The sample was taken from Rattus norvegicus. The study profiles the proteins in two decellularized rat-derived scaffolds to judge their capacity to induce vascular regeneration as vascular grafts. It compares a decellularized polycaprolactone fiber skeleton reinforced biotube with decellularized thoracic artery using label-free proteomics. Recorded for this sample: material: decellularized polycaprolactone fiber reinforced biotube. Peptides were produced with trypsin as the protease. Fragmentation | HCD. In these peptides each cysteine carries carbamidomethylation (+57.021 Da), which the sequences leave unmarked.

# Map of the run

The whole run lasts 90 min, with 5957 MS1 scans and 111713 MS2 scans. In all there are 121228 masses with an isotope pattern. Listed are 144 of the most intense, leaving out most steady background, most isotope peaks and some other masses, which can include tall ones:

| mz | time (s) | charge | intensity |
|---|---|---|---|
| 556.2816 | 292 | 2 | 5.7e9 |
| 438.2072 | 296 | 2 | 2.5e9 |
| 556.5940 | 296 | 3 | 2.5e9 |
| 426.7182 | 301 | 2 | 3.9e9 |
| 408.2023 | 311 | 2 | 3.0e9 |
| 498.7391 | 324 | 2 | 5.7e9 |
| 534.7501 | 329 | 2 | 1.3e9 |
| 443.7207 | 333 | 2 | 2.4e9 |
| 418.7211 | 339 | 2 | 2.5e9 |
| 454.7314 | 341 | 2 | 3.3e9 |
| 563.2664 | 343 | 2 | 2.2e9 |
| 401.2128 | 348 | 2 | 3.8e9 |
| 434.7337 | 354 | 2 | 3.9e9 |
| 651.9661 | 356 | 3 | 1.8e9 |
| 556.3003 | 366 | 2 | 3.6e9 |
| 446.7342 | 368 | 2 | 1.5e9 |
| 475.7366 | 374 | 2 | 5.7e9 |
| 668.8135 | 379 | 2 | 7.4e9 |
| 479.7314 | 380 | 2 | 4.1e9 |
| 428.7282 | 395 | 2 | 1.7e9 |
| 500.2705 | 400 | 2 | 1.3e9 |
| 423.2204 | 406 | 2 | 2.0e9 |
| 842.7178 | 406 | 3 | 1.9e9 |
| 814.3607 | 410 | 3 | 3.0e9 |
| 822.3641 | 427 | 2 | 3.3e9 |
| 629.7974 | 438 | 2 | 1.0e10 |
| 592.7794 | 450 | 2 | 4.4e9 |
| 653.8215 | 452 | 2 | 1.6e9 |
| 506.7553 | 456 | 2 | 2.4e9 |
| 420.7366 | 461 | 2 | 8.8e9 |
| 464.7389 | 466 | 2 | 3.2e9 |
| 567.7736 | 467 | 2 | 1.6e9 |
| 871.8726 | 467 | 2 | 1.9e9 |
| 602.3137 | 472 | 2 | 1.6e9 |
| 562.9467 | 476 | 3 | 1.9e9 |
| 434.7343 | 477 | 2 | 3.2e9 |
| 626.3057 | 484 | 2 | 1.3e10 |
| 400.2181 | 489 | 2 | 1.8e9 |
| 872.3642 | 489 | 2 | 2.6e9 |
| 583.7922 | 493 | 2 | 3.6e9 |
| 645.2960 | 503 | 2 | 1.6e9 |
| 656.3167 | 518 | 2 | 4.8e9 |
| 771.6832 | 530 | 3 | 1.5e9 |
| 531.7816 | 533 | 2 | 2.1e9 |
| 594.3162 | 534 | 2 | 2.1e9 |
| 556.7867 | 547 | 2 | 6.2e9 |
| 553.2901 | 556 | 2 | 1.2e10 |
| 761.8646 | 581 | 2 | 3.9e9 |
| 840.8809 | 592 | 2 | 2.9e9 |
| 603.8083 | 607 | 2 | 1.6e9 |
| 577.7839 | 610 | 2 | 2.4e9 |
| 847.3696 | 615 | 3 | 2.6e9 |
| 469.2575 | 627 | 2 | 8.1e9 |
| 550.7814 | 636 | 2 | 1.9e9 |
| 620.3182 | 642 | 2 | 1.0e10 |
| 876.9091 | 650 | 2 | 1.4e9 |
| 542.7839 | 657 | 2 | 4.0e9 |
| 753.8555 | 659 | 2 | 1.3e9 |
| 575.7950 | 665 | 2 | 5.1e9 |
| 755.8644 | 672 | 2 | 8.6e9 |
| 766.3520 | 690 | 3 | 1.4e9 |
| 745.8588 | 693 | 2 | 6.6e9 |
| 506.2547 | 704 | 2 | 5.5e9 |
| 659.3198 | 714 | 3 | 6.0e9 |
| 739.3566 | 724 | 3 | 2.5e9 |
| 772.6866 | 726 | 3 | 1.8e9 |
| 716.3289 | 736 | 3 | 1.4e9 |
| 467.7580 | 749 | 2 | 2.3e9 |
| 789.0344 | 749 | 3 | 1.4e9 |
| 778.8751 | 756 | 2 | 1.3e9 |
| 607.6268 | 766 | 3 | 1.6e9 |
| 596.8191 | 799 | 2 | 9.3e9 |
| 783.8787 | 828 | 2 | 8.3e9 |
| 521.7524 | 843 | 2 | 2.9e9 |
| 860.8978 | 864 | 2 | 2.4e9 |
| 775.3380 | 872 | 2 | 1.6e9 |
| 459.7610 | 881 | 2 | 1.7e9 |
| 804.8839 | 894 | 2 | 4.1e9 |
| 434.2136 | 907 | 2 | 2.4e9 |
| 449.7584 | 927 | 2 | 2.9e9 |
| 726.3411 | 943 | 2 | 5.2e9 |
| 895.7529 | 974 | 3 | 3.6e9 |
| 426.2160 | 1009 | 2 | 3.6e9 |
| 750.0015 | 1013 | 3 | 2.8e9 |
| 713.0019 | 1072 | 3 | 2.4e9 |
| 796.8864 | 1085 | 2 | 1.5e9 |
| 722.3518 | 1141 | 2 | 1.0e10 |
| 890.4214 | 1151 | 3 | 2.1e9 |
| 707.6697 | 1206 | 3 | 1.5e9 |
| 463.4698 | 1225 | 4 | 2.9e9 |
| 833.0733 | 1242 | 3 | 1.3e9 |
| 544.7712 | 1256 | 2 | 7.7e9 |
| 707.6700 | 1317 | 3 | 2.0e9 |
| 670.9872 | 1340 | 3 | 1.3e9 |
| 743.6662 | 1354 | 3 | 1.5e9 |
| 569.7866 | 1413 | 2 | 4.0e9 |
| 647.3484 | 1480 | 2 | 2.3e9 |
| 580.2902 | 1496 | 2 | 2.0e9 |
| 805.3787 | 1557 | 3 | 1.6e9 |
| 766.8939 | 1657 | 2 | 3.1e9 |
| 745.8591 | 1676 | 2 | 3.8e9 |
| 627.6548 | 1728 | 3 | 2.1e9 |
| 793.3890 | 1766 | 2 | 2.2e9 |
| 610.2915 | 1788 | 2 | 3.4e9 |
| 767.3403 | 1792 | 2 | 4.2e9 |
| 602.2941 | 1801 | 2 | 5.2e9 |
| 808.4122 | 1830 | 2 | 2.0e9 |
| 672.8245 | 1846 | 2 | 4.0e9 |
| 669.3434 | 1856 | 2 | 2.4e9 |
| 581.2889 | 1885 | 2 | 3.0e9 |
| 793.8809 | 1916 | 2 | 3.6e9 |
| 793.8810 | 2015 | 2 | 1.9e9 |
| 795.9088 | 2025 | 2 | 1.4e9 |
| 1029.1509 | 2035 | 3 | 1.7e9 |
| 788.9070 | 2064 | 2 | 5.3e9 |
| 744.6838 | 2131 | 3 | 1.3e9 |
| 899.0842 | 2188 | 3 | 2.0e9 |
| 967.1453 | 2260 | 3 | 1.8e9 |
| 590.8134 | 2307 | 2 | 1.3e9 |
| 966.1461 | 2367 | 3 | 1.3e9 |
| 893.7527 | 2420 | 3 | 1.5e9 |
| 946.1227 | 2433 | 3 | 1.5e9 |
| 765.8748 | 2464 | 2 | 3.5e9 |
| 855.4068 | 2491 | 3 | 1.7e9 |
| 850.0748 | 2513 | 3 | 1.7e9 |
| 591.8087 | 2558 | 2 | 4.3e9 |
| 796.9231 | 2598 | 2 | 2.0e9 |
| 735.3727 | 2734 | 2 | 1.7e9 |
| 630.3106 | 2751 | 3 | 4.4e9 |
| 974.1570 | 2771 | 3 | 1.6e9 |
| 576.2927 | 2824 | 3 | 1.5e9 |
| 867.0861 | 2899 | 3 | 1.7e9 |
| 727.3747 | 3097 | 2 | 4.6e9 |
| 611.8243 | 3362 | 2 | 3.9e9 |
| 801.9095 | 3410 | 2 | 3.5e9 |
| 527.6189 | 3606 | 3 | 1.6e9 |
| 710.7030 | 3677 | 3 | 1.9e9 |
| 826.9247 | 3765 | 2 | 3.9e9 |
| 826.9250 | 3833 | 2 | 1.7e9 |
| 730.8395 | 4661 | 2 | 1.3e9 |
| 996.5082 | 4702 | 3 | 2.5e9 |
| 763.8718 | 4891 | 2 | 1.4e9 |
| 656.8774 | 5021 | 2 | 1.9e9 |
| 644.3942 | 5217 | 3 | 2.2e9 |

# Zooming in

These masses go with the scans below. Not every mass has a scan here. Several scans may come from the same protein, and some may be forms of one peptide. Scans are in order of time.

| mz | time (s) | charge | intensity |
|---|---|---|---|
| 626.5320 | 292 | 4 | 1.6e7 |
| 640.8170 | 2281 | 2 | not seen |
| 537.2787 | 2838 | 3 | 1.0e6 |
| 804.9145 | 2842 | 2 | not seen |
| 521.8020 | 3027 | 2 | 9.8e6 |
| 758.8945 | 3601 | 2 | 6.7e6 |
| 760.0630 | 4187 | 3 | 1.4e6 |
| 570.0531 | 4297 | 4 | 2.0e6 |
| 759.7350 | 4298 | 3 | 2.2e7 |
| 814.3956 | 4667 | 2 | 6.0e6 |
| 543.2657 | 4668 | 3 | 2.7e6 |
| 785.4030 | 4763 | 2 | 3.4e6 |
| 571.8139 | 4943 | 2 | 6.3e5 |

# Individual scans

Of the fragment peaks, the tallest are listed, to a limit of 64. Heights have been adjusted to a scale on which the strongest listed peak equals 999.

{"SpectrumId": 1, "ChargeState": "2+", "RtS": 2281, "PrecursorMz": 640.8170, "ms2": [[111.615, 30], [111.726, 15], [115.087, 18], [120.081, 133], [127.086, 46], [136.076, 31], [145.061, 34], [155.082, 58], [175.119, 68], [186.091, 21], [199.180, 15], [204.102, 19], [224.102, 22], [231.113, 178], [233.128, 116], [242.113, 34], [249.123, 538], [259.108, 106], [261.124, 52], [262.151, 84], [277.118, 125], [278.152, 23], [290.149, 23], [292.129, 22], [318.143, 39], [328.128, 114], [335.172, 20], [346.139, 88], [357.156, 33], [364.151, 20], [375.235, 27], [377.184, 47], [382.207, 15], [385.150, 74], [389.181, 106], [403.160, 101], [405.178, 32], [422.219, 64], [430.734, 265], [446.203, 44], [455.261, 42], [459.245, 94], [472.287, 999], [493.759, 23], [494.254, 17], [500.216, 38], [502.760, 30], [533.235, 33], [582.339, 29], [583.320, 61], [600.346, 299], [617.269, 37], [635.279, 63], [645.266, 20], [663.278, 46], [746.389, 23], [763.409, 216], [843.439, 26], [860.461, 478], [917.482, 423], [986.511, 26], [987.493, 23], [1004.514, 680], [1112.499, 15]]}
Assigned peaks:
| m/z | ion |
|---|---|
| 175.119 | y1 |
| 262.151 | y2 |
| 375.235 | y3 |
| 472.287 | y4 |
| 600.346 | y5 |
| 763.409 | y6 |
| 382.207 | y6(2+) |
| 860.461 | y7 |
| 430.734 | y7(2+) |
| 917.482 | y8 |
| 459.245 | y8(2+) |
| 1004.514 | y9 |
| 502.760 | y9(2+) |
| 277.118 | b2 |
| 364.151 | b3 |
| 455.261 | y4-NH3 |
| 582.339 | y5-H2O |
| 583.320 | y5-NH3 |
| 746.389 | y6-NH3 |
| 843.439 | y7-NH3 |
| 422.219 | y7-NH3(2+) |
| 986.511 | y9-H2O |
| 987.493 | y9-NH3 |
| 493.759 | y9-H2O(2+) |
| 259.108 | b2-H2O |
| 346.139 | b3-H2O |
| 403.160 | b4-H2O |
| 500.216 | b5-H2O |
| 663.278 | b6-H2O |
| 249.123 | a2 |
| 127.086 | GP-CO internal |
| 145.061 | SG internal |
| 155.082 | GP internal |
| 224.102 | SGP-H2O internal |
| 233.128 | PY-CO internal |
| 242.113 | SGP internal |
| 261.124 | PY internal |
| 292.129 | YQ internal |
| 318.143 | GPY internal |
| 389.181 | PYQ internal |
| 405.178 | SGPY internal |
| 446.203 | GPYQ internal |
| 120.081 | immonium F |
| 136.076 | immonium Y |
Potential peptides:
  EFSGPYQPLSR (confidence 99%)

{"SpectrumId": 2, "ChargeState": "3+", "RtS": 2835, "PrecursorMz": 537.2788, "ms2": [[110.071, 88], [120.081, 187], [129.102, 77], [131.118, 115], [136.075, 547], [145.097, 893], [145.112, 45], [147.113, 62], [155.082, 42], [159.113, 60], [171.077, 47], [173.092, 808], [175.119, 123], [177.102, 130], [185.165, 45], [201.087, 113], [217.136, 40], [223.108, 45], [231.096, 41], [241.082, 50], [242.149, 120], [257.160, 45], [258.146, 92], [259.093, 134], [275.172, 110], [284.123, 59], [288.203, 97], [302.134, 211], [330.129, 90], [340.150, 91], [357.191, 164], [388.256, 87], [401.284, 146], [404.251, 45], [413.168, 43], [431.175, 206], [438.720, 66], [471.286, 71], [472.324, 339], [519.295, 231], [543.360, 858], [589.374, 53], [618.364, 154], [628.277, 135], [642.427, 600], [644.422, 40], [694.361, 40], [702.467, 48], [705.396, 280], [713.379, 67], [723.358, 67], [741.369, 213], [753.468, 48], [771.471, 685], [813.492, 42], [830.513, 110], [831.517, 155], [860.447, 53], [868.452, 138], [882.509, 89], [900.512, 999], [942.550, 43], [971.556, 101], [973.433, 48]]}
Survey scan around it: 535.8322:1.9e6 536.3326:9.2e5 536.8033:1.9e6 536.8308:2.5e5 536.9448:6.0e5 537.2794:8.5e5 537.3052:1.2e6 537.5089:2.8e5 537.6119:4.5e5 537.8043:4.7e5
Assigned peaks:
| m/z | ion |
|---|---|
| 147.113 | y1 |
| 275.172 | y2 |
| 388.256 | y3 |
| 519.295 | y4 |
| 618.364 | y5 |
| 705.396 | y6 |
| 868.452 | y7 |
| 628.277 | b6 |
| 741.369 | b7 |
| 129.102 | y1-H2O |
| 257.160 | y2-H2O |
| 258.146 | y2-NH3 |
| 694.361 | y12-NH3(2+) |
| 723.358 | b7-H2O |
| 177.102 | a2 |
| 110.071 | immonium H |
| 120.081 | immonium F |
| 136.075 | immonium Y |
Potential peptides:
  GFQHTGIYSVMIQK via the M+1 peak (confidence 99%)

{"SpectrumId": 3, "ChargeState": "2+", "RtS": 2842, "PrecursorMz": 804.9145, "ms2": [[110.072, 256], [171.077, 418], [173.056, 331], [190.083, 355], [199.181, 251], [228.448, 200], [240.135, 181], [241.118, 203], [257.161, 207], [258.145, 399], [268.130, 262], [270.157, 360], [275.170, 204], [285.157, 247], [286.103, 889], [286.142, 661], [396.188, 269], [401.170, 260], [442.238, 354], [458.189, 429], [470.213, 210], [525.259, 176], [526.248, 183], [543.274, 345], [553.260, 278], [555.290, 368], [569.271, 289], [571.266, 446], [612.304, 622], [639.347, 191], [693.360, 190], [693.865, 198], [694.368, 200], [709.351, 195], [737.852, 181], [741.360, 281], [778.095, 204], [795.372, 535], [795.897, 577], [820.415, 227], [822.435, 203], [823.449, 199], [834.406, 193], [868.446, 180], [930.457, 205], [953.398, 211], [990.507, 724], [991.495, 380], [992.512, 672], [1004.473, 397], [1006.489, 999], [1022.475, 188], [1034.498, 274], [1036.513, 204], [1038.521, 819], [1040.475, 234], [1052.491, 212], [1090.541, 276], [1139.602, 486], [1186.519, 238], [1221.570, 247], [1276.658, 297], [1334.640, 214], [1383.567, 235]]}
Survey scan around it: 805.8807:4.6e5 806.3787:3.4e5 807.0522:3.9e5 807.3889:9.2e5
Assigned peaks:
| m/z | ion |
|---|---|
| 275.170 | y2 |
| 868.446 | y7 |
| 1139.602 | y10 |
| 1276.658 | y11 |
| 470.213 | b4 |
| 571.266 | b5 |
| 741.360 | b7 |
| 1090.541 | b10 |
| 1221.570 | b11 |
| 1334.640 | b12 |
| 257.161 | y2-H2O |
| 258.145 | y2-NH3 |
| 693.865 | y12-H2O(2+) |
| 694.368 | y12-NH3(2+) |
| 553.260 | b5-H2O |
| 795.897 | prec-H2O(2+) |
| 110.072 | immonium H |
Potential peptides:
  GFQHTGIYSVMIQK (confidence 99%)

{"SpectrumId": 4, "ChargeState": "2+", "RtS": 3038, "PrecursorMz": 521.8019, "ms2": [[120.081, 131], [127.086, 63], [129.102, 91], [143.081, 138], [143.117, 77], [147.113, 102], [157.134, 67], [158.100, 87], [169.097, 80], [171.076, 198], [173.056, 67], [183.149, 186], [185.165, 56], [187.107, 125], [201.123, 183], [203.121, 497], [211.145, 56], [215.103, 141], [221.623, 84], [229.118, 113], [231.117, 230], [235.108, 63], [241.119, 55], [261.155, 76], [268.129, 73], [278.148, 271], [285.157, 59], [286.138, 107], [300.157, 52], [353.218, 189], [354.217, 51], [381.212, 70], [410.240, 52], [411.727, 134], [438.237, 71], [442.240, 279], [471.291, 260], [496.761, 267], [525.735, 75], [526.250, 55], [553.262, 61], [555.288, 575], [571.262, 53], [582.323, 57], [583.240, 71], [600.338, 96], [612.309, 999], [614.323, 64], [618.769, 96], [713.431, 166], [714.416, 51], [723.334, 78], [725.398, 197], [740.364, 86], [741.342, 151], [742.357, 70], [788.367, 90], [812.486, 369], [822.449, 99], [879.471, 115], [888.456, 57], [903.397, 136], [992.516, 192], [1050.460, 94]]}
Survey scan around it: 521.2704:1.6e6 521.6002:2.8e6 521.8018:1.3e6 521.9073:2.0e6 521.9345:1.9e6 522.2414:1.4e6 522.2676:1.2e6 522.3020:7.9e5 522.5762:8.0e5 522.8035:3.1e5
Assigned peaks:
| m/z | ion |
|---|---|
| 147.113 | y1 |
| 261.155 | y2 |
| 471.291 | y4 |
| 600.338 | y5 |
| 713.431 | y6 |
| 812.486 | y7 |
| 231.117 | b2 |
| 129.102 | y1-H2O |
| 582.323 | y5-H2O |
| 879.471 | b8-NH3 |
| 203.121 | a2 |
Potential peptides:
  MVVLEPLNK (confidence 99%)

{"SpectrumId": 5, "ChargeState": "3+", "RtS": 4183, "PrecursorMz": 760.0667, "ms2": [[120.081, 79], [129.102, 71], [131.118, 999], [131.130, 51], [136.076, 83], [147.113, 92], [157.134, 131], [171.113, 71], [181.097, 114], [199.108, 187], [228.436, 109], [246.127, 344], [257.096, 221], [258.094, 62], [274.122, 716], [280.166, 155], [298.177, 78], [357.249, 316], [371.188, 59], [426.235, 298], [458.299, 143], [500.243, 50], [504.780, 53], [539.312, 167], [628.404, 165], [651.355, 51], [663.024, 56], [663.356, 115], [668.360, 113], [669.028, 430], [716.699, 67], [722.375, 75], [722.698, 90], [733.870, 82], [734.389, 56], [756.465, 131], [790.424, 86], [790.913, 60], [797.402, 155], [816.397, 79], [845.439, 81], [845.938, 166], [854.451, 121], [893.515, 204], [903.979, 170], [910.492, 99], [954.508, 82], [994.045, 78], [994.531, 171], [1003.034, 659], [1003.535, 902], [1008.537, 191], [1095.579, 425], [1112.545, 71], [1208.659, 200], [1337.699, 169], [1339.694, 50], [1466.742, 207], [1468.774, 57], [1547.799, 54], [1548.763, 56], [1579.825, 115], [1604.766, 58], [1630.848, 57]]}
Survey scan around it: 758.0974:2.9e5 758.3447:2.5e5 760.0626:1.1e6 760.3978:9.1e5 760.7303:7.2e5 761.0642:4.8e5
Assigned peaks:
| m/z | ion |
|---|---|
| 147.113 | y1 |
| 357.249 | y3 |
| 458.299 | y4 |
| 628.404 | y6 |
| 756.465 | y7 |
| 893.515 | y8 |
| 1008.537 | y9 |
| 504.780 | y9(2+) |
| 1095.579 | y10 |
| 1208.659 | y11 |
| 1337.699 | y12 |
| 1466.742 | y13 |
| 733.870 | y13(2+) |
| 1579.825 | y14 |
| 790.424 | y14(2+) |
| 854.451 | y15(2+) |
| 903.979 | y16(2+) |
| 954.508 | y17(2+) |
| 1003.034 | y18(2+) |
| 669.028 | y18(3+) |
| 274.122 | b2 |
| 129.102 | y1-H2O |
| 845.439 | y15-H2O(2+) |
| 845.938 | y15-NH3(2+) |
| 994.045 | y18-H2O(2+) |
| 994.531 | y18-NH3(2+) |
| 246.127 | a2 |
| 171.113 | GL internal |
| 181.097 | PT-H2O internal |
| 199.108 | PT internal |
| 280.166 | PTV-H2O internal |
| 298.177 | PTV internal |
| 426.235 | PTVQ internal |
| 668.360 | PTVQLE internal |
| 1003.535 | y18(2+) 13C |
Potential peptides:
  LCPTVQLEEISN[Deamidated]HQGLTPLK (confidence 99%)

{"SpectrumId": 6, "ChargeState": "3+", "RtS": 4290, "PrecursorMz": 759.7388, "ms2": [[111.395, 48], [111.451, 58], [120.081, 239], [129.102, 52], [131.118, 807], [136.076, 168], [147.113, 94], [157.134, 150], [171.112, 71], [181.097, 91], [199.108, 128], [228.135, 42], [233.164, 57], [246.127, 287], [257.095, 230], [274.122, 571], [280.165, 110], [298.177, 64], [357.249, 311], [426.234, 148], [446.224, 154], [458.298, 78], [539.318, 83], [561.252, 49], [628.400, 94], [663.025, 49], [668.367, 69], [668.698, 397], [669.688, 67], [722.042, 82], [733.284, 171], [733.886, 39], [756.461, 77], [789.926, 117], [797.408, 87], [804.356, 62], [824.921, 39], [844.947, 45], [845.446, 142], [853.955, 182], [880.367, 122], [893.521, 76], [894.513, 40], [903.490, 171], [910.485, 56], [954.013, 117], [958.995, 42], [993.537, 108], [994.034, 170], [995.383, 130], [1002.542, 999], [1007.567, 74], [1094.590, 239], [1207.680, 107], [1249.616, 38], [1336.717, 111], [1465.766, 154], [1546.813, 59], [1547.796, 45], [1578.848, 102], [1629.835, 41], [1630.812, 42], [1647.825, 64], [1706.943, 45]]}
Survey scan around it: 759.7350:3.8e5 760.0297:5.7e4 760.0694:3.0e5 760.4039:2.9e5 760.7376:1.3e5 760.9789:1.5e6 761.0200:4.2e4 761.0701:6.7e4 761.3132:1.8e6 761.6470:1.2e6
Compared with scan 5, the neutral mass is about 0.98 Da lighter. Shared peaks include scan 5's b2, y1, y3, y4, y6, y7 and y8. Shifted by that mass: that scan's y9 to 1007.567, y10 to 1094.590, y11 to 1207.680, y12 to 1336.717, y13 to 1465.766.
Assigned peaks:
| m/z | ion |
|---|---|
| 147.113 | y1 |
| 357.249 | y3 |
| 458.298 | y4 |
| 628.400 | y6 |
| 756.461 | y7 |
| 893.521 | y8 |
| 1007.567 | y9 |
| 1094.590 | y10 |
| 1207.680 | y11 |
| 1336.717 | y12 |
| 1465.766 | y13 |
| 1578.848 | y14 |
| 789.926 | y14(2+) |
| 853.955 | y15(2+) |
| 903.490 | y16(2+) |
| 954.013 | y17(2+) |
| 1002.542 | y18(2+) |
| 668.698 | y18(3+) |
| 722.042 | y19(3+) |
| 274.122 | b2 |
| 129.102 | y1-H2O |
| 844.947 | y15-H2O(2+) |
| 845.446 | y15-NH3(2+) |
| 993.537 | y18-H2O(2+) |
| 994.034 | y18-NH3(2+) |
| 246.127 | a2 |
| 171.112 | GL internal |
| 181.097 | PT-H2O internal |
| 199.108 | PT internal |
| 228.135 | VQ internal |
| 280.165 | PTV-H2O internal |
| 298.177 | PTV internal |
| 426.234 | PTVQ internal |
| 539.318 | PTVQL internal |
Potential peptides:
  LCPTVQLEEISNHQGLTPLK (confidence 90%)

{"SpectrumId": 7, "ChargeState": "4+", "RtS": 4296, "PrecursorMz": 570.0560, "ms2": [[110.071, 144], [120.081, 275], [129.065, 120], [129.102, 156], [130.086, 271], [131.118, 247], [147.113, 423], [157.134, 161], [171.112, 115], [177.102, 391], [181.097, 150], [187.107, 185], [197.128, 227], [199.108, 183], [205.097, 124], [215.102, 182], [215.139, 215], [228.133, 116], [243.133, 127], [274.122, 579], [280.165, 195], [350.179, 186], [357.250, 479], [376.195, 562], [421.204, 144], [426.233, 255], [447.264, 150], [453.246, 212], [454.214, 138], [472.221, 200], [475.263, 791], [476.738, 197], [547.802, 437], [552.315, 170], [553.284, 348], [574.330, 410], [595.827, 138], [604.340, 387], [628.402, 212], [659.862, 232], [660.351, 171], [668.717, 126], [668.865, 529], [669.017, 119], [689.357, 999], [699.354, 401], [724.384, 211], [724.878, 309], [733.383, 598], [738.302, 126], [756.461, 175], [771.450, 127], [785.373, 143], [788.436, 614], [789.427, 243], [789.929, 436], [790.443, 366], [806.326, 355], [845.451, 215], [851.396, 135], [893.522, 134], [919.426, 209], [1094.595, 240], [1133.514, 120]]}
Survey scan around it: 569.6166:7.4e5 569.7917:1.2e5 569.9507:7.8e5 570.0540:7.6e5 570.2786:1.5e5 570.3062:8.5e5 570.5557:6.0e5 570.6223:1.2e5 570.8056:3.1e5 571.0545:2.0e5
Same neutral mass as scan 6, at another charge and at about the same time. The peaks in common include scan 6's b2, y1, y3, y6, y7, y8, y10 and y14(2+).
Assigned peaks:
| m/z | ion |
|---|---|
| 147.113 | y1 |
| 357.250 | y3 |
| 628.402 | y6 |
| 756.461 | y7 |
| 893.522 | y8 |
| 447.264 | y8(2+) |
| 1094.595 | y10 |
| 547.802 | y10(2+) |
| 604.340 | y11(2+) |
| 668.865 | y12(2+) |
| 733.383 | y13(2+) |
| 789.929 | y14(2+) |
| 274.122 | b2 |
| 472.221 | b4 |
| 699.354 | b6 |
| 129.102 | y1-H2O |
| 130.086 | y1-NH3 |
| 595.827 | y11-NH3(2+) |
| 659.862 | y12-H2O(2+) |
| 660.351 | y12-NH3(2+) |
| 724.384 | y13-H2O(2+) |
| 724.878 | y13-NH3(2+) |
| 845.451 | y15-NH3(2+) |
| 454.214 | b4-H2O |
| 553.284 | b5-H2O |
| 171.112 | GL internal |
| 181.097 | PT-H2O internal |
| 197.128 | LT-H2O internal |
| 199.108 | PT internal |
| 215.139 | LT internal |
| 228.133 | VQ internal |
| 243.133 | LE internal |
| 426.233 | PTVQ internal |
| 110.071 | immonium H |
Potential peptides:
  LCPTVQLEEISNHQGLTPLK (confidence 90%)
Looks chimeric with: GFGTDEQAIVDVVSNR (3+), giving b2 205.097, y3 376.195, y4 475.263, y5 574.330, y6 689.357, b8 806.326, b11 1133.514

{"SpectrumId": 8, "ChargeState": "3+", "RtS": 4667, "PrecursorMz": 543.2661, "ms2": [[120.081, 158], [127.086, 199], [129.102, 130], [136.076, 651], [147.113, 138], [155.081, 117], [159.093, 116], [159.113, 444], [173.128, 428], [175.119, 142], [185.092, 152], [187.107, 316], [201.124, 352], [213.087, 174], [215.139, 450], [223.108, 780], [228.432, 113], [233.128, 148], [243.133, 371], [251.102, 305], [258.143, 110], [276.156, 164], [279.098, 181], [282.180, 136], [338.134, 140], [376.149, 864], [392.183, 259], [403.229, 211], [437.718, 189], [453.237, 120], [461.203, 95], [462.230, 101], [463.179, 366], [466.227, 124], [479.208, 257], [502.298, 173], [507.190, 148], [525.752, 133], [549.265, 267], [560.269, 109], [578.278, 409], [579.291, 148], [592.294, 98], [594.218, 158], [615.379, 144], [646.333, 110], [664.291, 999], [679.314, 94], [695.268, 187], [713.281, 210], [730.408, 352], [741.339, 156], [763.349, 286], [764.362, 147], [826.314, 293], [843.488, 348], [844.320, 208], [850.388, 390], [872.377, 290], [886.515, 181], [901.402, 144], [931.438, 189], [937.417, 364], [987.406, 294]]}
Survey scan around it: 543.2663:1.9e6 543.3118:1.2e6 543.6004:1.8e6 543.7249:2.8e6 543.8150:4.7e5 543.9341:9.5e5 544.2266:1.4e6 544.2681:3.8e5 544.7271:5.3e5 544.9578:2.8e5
Assigned peaks:
| m/z | ion |
|---|---|
| 147.113 | y1 |
| 276.156 | y2 |
| 462.230 | y3 |
| 549.265 | y4 |
| 664.291 | y5 |
| 763.349 | y6 |
| 850.388 | y7 |
| 937.417 | y8 |
| 525.752 | y9(2+) |
| 187.107 | b2 |
| 578.278 | b5 |
| 129.102 | y1-H2O |
| 258.143 | y2-H2O |
| 223.108 | y3-NH3(2+) |
| 282.180 | b3-H2O |
| 560.269 | b5-H2O |
| 159.113 | a2 |
| 479.208 | SLYD internal |
| 136.076 | immonium Y |
| 159.093 | immonium W |
Potential peptides:
  VSLYDLSSVDSWEK (confidence 99%)
Looks chimeric with: EIIDLVLDR (2+), giving y1 175.119, b2 243.133, y3 403.229, y4 502.298, y5 615.379, y6 730.408, y7 843.488

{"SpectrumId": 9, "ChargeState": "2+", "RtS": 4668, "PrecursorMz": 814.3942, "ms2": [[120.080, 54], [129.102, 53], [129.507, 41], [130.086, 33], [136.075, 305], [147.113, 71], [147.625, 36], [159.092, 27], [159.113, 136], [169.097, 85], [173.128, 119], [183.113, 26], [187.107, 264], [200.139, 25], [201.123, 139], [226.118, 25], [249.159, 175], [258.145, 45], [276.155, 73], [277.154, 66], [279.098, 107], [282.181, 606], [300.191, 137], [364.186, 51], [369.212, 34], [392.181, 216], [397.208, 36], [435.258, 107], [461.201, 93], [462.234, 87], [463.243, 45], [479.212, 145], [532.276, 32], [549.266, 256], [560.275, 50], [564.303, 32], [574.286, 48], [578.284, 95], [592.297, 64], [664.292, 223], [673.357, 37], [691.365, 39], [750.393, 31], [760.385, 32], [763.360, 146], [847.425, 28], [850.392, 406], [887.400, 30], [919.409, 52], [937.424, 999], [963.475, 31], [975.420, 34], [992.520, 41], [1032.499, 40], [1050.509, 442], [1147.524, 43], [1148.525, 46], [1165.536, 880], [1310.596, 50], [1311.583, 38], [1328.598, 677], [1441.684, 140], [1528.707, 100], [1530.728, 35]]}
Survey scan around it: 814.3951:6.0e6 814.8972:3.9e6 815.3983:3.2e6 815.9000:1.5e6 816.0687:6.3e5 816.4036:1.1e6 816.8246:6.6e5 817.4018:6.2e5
Same neutral mass as scan 8, in a different charge state and at about the same time. The peaks in common include scan 8's y1, y2, y3, y4, y5, y6, y7 and y8.
Assigned peaks:
| m/z | ion |
|---|---|
| 147.113 | y1 |
| 276.155 | y2 |
| 462.234 | y3 |
| 549.266 | y4 |
| 664.292 | y5 |
| 763.360 | y6 |
| 850.392 | y7 |
| 937.424 | y8 |
| 1050.509 | y9 |
| 1165.536 | y10 |
| 1328.598 | y11 |
| 1441.684 | y12 |
| 1528.707 | y13 |
| 187.107 | b2 |
| 300.191 | b3 |
| 578.284 | b5 |
| 691.365 | b6 |
| 129.102 | y1-H2O |
| 130.086 | y1-NH3 |
| 258.145 | y2-H2O |
| 919.409 | y8-H2O |
| 1032.499 | y9-H2O |
| 1147.524 | y10-H2O |
| 1310.596 | y11-H2O |
| 1311.583 | y11-NH3 |
| 169.097 | b2-H2O |
| 282.181 | b3-H2O |
| 560.275 | b5-H2O |
| 673.357 | b6-H2O |
| 760.385 | b7-H2O |
| 847.425 | b8-H2O |
| 159.113 | a2 |
| 173.128 | SL-CO internal |
| 183.113 | SL-H2O internal |
| 201.123 | SL internal |
| 249.159 | LY-CO internal |
| 277.154 | LY internal |
| 279.098 | YD internal |
| 364.186 | SLY internal |
| 392.181 | LYD internal |
| 479.212 | SLYD internal |
| 136.075 | immonium Y |
| 159.092 | immonium W |
| 1148.525 | y10-H2O 13C |
Potential peptides:
  VSLYDLSSVDSWEK (confidence 99%)

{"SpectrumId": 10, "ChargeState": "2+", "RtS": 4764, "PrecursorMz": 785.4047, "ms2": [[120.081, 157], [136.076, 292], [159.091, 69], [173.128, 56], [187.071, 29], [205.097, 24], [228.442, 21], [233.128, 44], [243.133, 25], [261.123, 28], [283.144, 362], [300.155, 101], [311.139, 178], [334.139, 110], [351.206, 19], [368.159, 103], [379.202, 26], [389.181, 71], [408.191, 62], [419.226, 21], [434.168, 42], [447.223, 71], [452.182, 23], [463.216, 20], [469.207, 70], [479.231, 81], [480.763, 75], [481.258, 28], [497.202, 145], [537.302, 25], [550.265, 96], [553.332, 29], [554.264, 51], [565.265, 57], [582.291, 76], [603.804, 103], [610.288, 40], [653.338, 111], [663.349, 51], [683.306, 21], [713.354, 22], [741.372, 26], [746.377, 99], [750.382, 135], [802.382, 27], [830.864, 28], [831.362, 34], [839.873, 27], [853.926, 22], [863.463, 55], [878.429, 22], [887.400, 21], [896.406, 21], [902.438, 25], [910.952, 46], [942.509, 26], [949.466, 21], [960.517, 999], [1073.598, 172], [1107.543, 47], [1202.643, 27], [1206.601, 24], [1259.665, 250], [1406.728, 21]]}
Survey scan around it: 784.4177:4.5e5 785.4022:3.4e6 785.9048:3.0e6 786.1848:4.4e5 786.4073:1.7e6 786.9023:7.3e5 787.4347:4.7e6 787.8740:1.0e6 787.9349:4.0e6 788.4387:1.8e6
Assigned peaks:
| m/z | ion |
|---|---|
| 408.191 | y3 |
| 479.231 | y4 |
| 550.265 | y5 |
| 663.349 | y6 |
| 750.382 | y7 |
| 863.463 | y8 |
| 960.517 | y9 |
| 480.763 | y9(2+) |
| 1073.598 | y10 |
| 537.302 | y10(2+) |
| 1202.643 | y11 |
| 1259.665 | y12 |
| 1406.728 | y13 |
| 311.139 | b2 |
| 368.159 | b3 |
| 497.202 | b4 |
| 610.288 | b5 |
| 942.509 | y9-H2O |
| 283.144 | a2 |
| 469.207 | a4 |
| 582.291 | a5 |
| 187.071 | GE internal |
| 205.097 | FG internal |
| 243.133 | EL internal |
| 300.155 | GEL internal |
| 334.139 | FGE internal |
| 447.223 | FGEL internal |
| 553.332 | PLSLAA internal |
| 120.081 | immonium F |
| 136.076 | immonium Y |
Potential peptides:
  YFGELPLSLAACTK (confidence 99%)

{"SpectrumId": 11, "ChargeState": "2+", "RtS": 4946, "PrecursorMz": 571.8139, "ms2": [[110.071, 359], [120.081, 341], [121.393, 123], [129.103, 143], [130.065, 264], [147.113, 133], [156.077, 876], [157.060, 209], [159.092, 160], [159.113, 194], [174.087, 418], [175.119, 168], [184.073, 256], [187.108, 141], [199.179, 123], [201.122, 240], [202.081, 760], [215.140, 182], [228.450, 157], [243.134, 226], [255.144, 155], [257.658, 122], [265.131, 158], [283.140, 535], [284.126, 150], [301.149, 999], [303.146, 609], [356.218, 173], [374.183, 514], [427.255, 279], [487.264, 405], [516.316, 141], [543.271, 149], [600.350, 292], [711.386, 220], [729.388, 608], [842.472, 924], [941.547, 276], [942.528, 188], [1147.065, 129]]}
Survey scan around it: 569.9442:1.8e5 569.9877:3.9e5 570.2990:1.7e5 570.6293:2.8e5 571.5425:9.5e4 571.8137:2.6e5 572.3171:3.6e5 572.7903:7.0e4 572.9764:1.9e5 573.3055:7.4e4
Assigned peaks:
| m/z | ion |
|---|---|
| 156.077 | y1 |
| 303.146 | y2 |
| 374.183 | y3 |
| 487.264 | y4 |
| 600.350 | y5 |
| 729.388 | y6 |
| 842.472 | y7 |
| 941.547 | y8 |
| 202.081 | b2 |
| 301.149 | b3 |
| 543.271 | b5 |
| 711.386 | y6-H2O |
| 184.073 | b2-H2O |
| 283.140 | b3-H2O |
| 284.126 | b3-NH3 |
| 174.087 | a2 |
| 159.113 | SV-CO internal |
| 187.108 | SV internal |
| 215.140 | LE-CO internal |
| 243.134 | LE internal |
| 356.218 | LEI internal |
| 427.255 | EIIA internal |
| 110.071 | immonium H |
| 120.081 | immonium F |
Potential peptides:
  NSVLEIIAFH (confidence 99%)

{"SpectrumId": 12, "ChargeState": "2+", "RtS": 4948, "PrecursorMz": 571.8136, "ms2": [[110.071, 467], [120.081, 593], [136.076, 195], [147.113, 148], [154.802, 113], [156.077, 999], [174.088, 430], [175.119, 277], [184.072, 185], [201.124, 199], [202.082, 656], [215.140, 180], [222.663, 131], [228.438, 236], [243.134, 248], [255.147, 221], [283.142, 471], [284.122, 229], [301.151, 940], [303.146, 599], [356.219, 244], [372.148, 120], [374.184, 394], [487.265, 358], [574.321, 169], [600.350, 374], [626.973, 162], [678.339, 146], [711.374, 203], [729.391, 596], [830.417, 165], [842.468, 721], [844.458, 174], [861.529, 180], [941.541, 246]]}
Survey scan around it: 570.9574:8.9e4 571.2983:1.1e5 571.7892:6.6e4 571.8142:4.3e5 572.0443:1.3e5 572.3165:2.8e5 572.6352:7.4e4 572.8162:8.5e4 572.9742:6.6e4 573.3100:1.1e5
The same precursor as scan 11 and at about the same time. Shared peaks include scan 11's y1, y2, y3, y4, y5, y6, y7 and y8.
Assigned peaks:
| m/z | ion |
|---|---|
| 156.077 | y1 |
| 303.146 | y2 |
| 374.184 | y3 |
| 487.265 | y4 |
| 600.350 | y5 |
| 729.391 | y6 |
| 842.468 | y7 |
| 941.541 | y8 |
| 202.082 | b2 |
| 301.151 | b3 |
| 711.374 | y6-H2O |
| 184.072 | b2-H2O |
| 283.142 | b3-H2O |
| 284.122 | b3-NH3 |
| 174.088 | a2 |
| 215.140 | LE-CO internal |
| 243.134 | LE internal |
| 356.219 | LEI internal |
| 110.071 | immonium H |
| 120.081 | immonium F |
Potential peptides:
  NSVLEIIAFH (confidence 99%)

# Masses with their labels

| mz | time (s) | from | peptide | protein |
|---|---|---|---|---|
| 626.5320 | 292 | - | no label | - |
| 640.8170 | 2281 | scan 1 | EFSGPYQPLSR | Trpv2 |
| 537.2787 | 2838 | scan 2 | GFQHTGIYSVMIQK via the M+1 peak | Trpv2 |
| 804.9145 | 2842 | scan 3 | GFQHTGIYSVMIQK | Trpv2 |
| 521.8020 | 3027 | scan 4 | MVVLEPLNK | Trpv2 |
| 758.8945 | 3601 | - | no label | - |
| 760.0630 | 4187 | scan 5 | LCPTVQLEEISN[Deamidated]HQGLTPLK | Trpv2 |
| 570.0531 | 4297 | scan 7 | LCPTVQLEEISNHQGLTPLK | Trpv2 |
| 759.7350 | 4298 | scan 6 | LCPTVQLEEISNHQGLTPLK | Trpv2 |
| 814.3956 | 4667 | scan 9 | VSLYDLSSVDSWEK | Trpv2 |
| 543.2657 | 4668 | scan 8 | VSLYDLSSVDSWEK | Trpv2 |
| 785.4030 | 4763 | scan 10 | YFGELPLSLAACTK | Trpv2 |
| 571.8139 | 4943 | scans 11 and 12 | NSVLEIIAFH | Trpv2 |

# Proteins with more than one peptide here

- Scans 1, 2, 3, 4, 5, 6, 7, 8, 9, 10, 11 and 12: 7 peptides of Transient receptor potential cation channel subfamily V member 2 (Trpv2, Q9WUD2). These scans cover residues 208-221, 281-300, 318-328, 340-363, 372-380 and 518-531 of its 761 residues.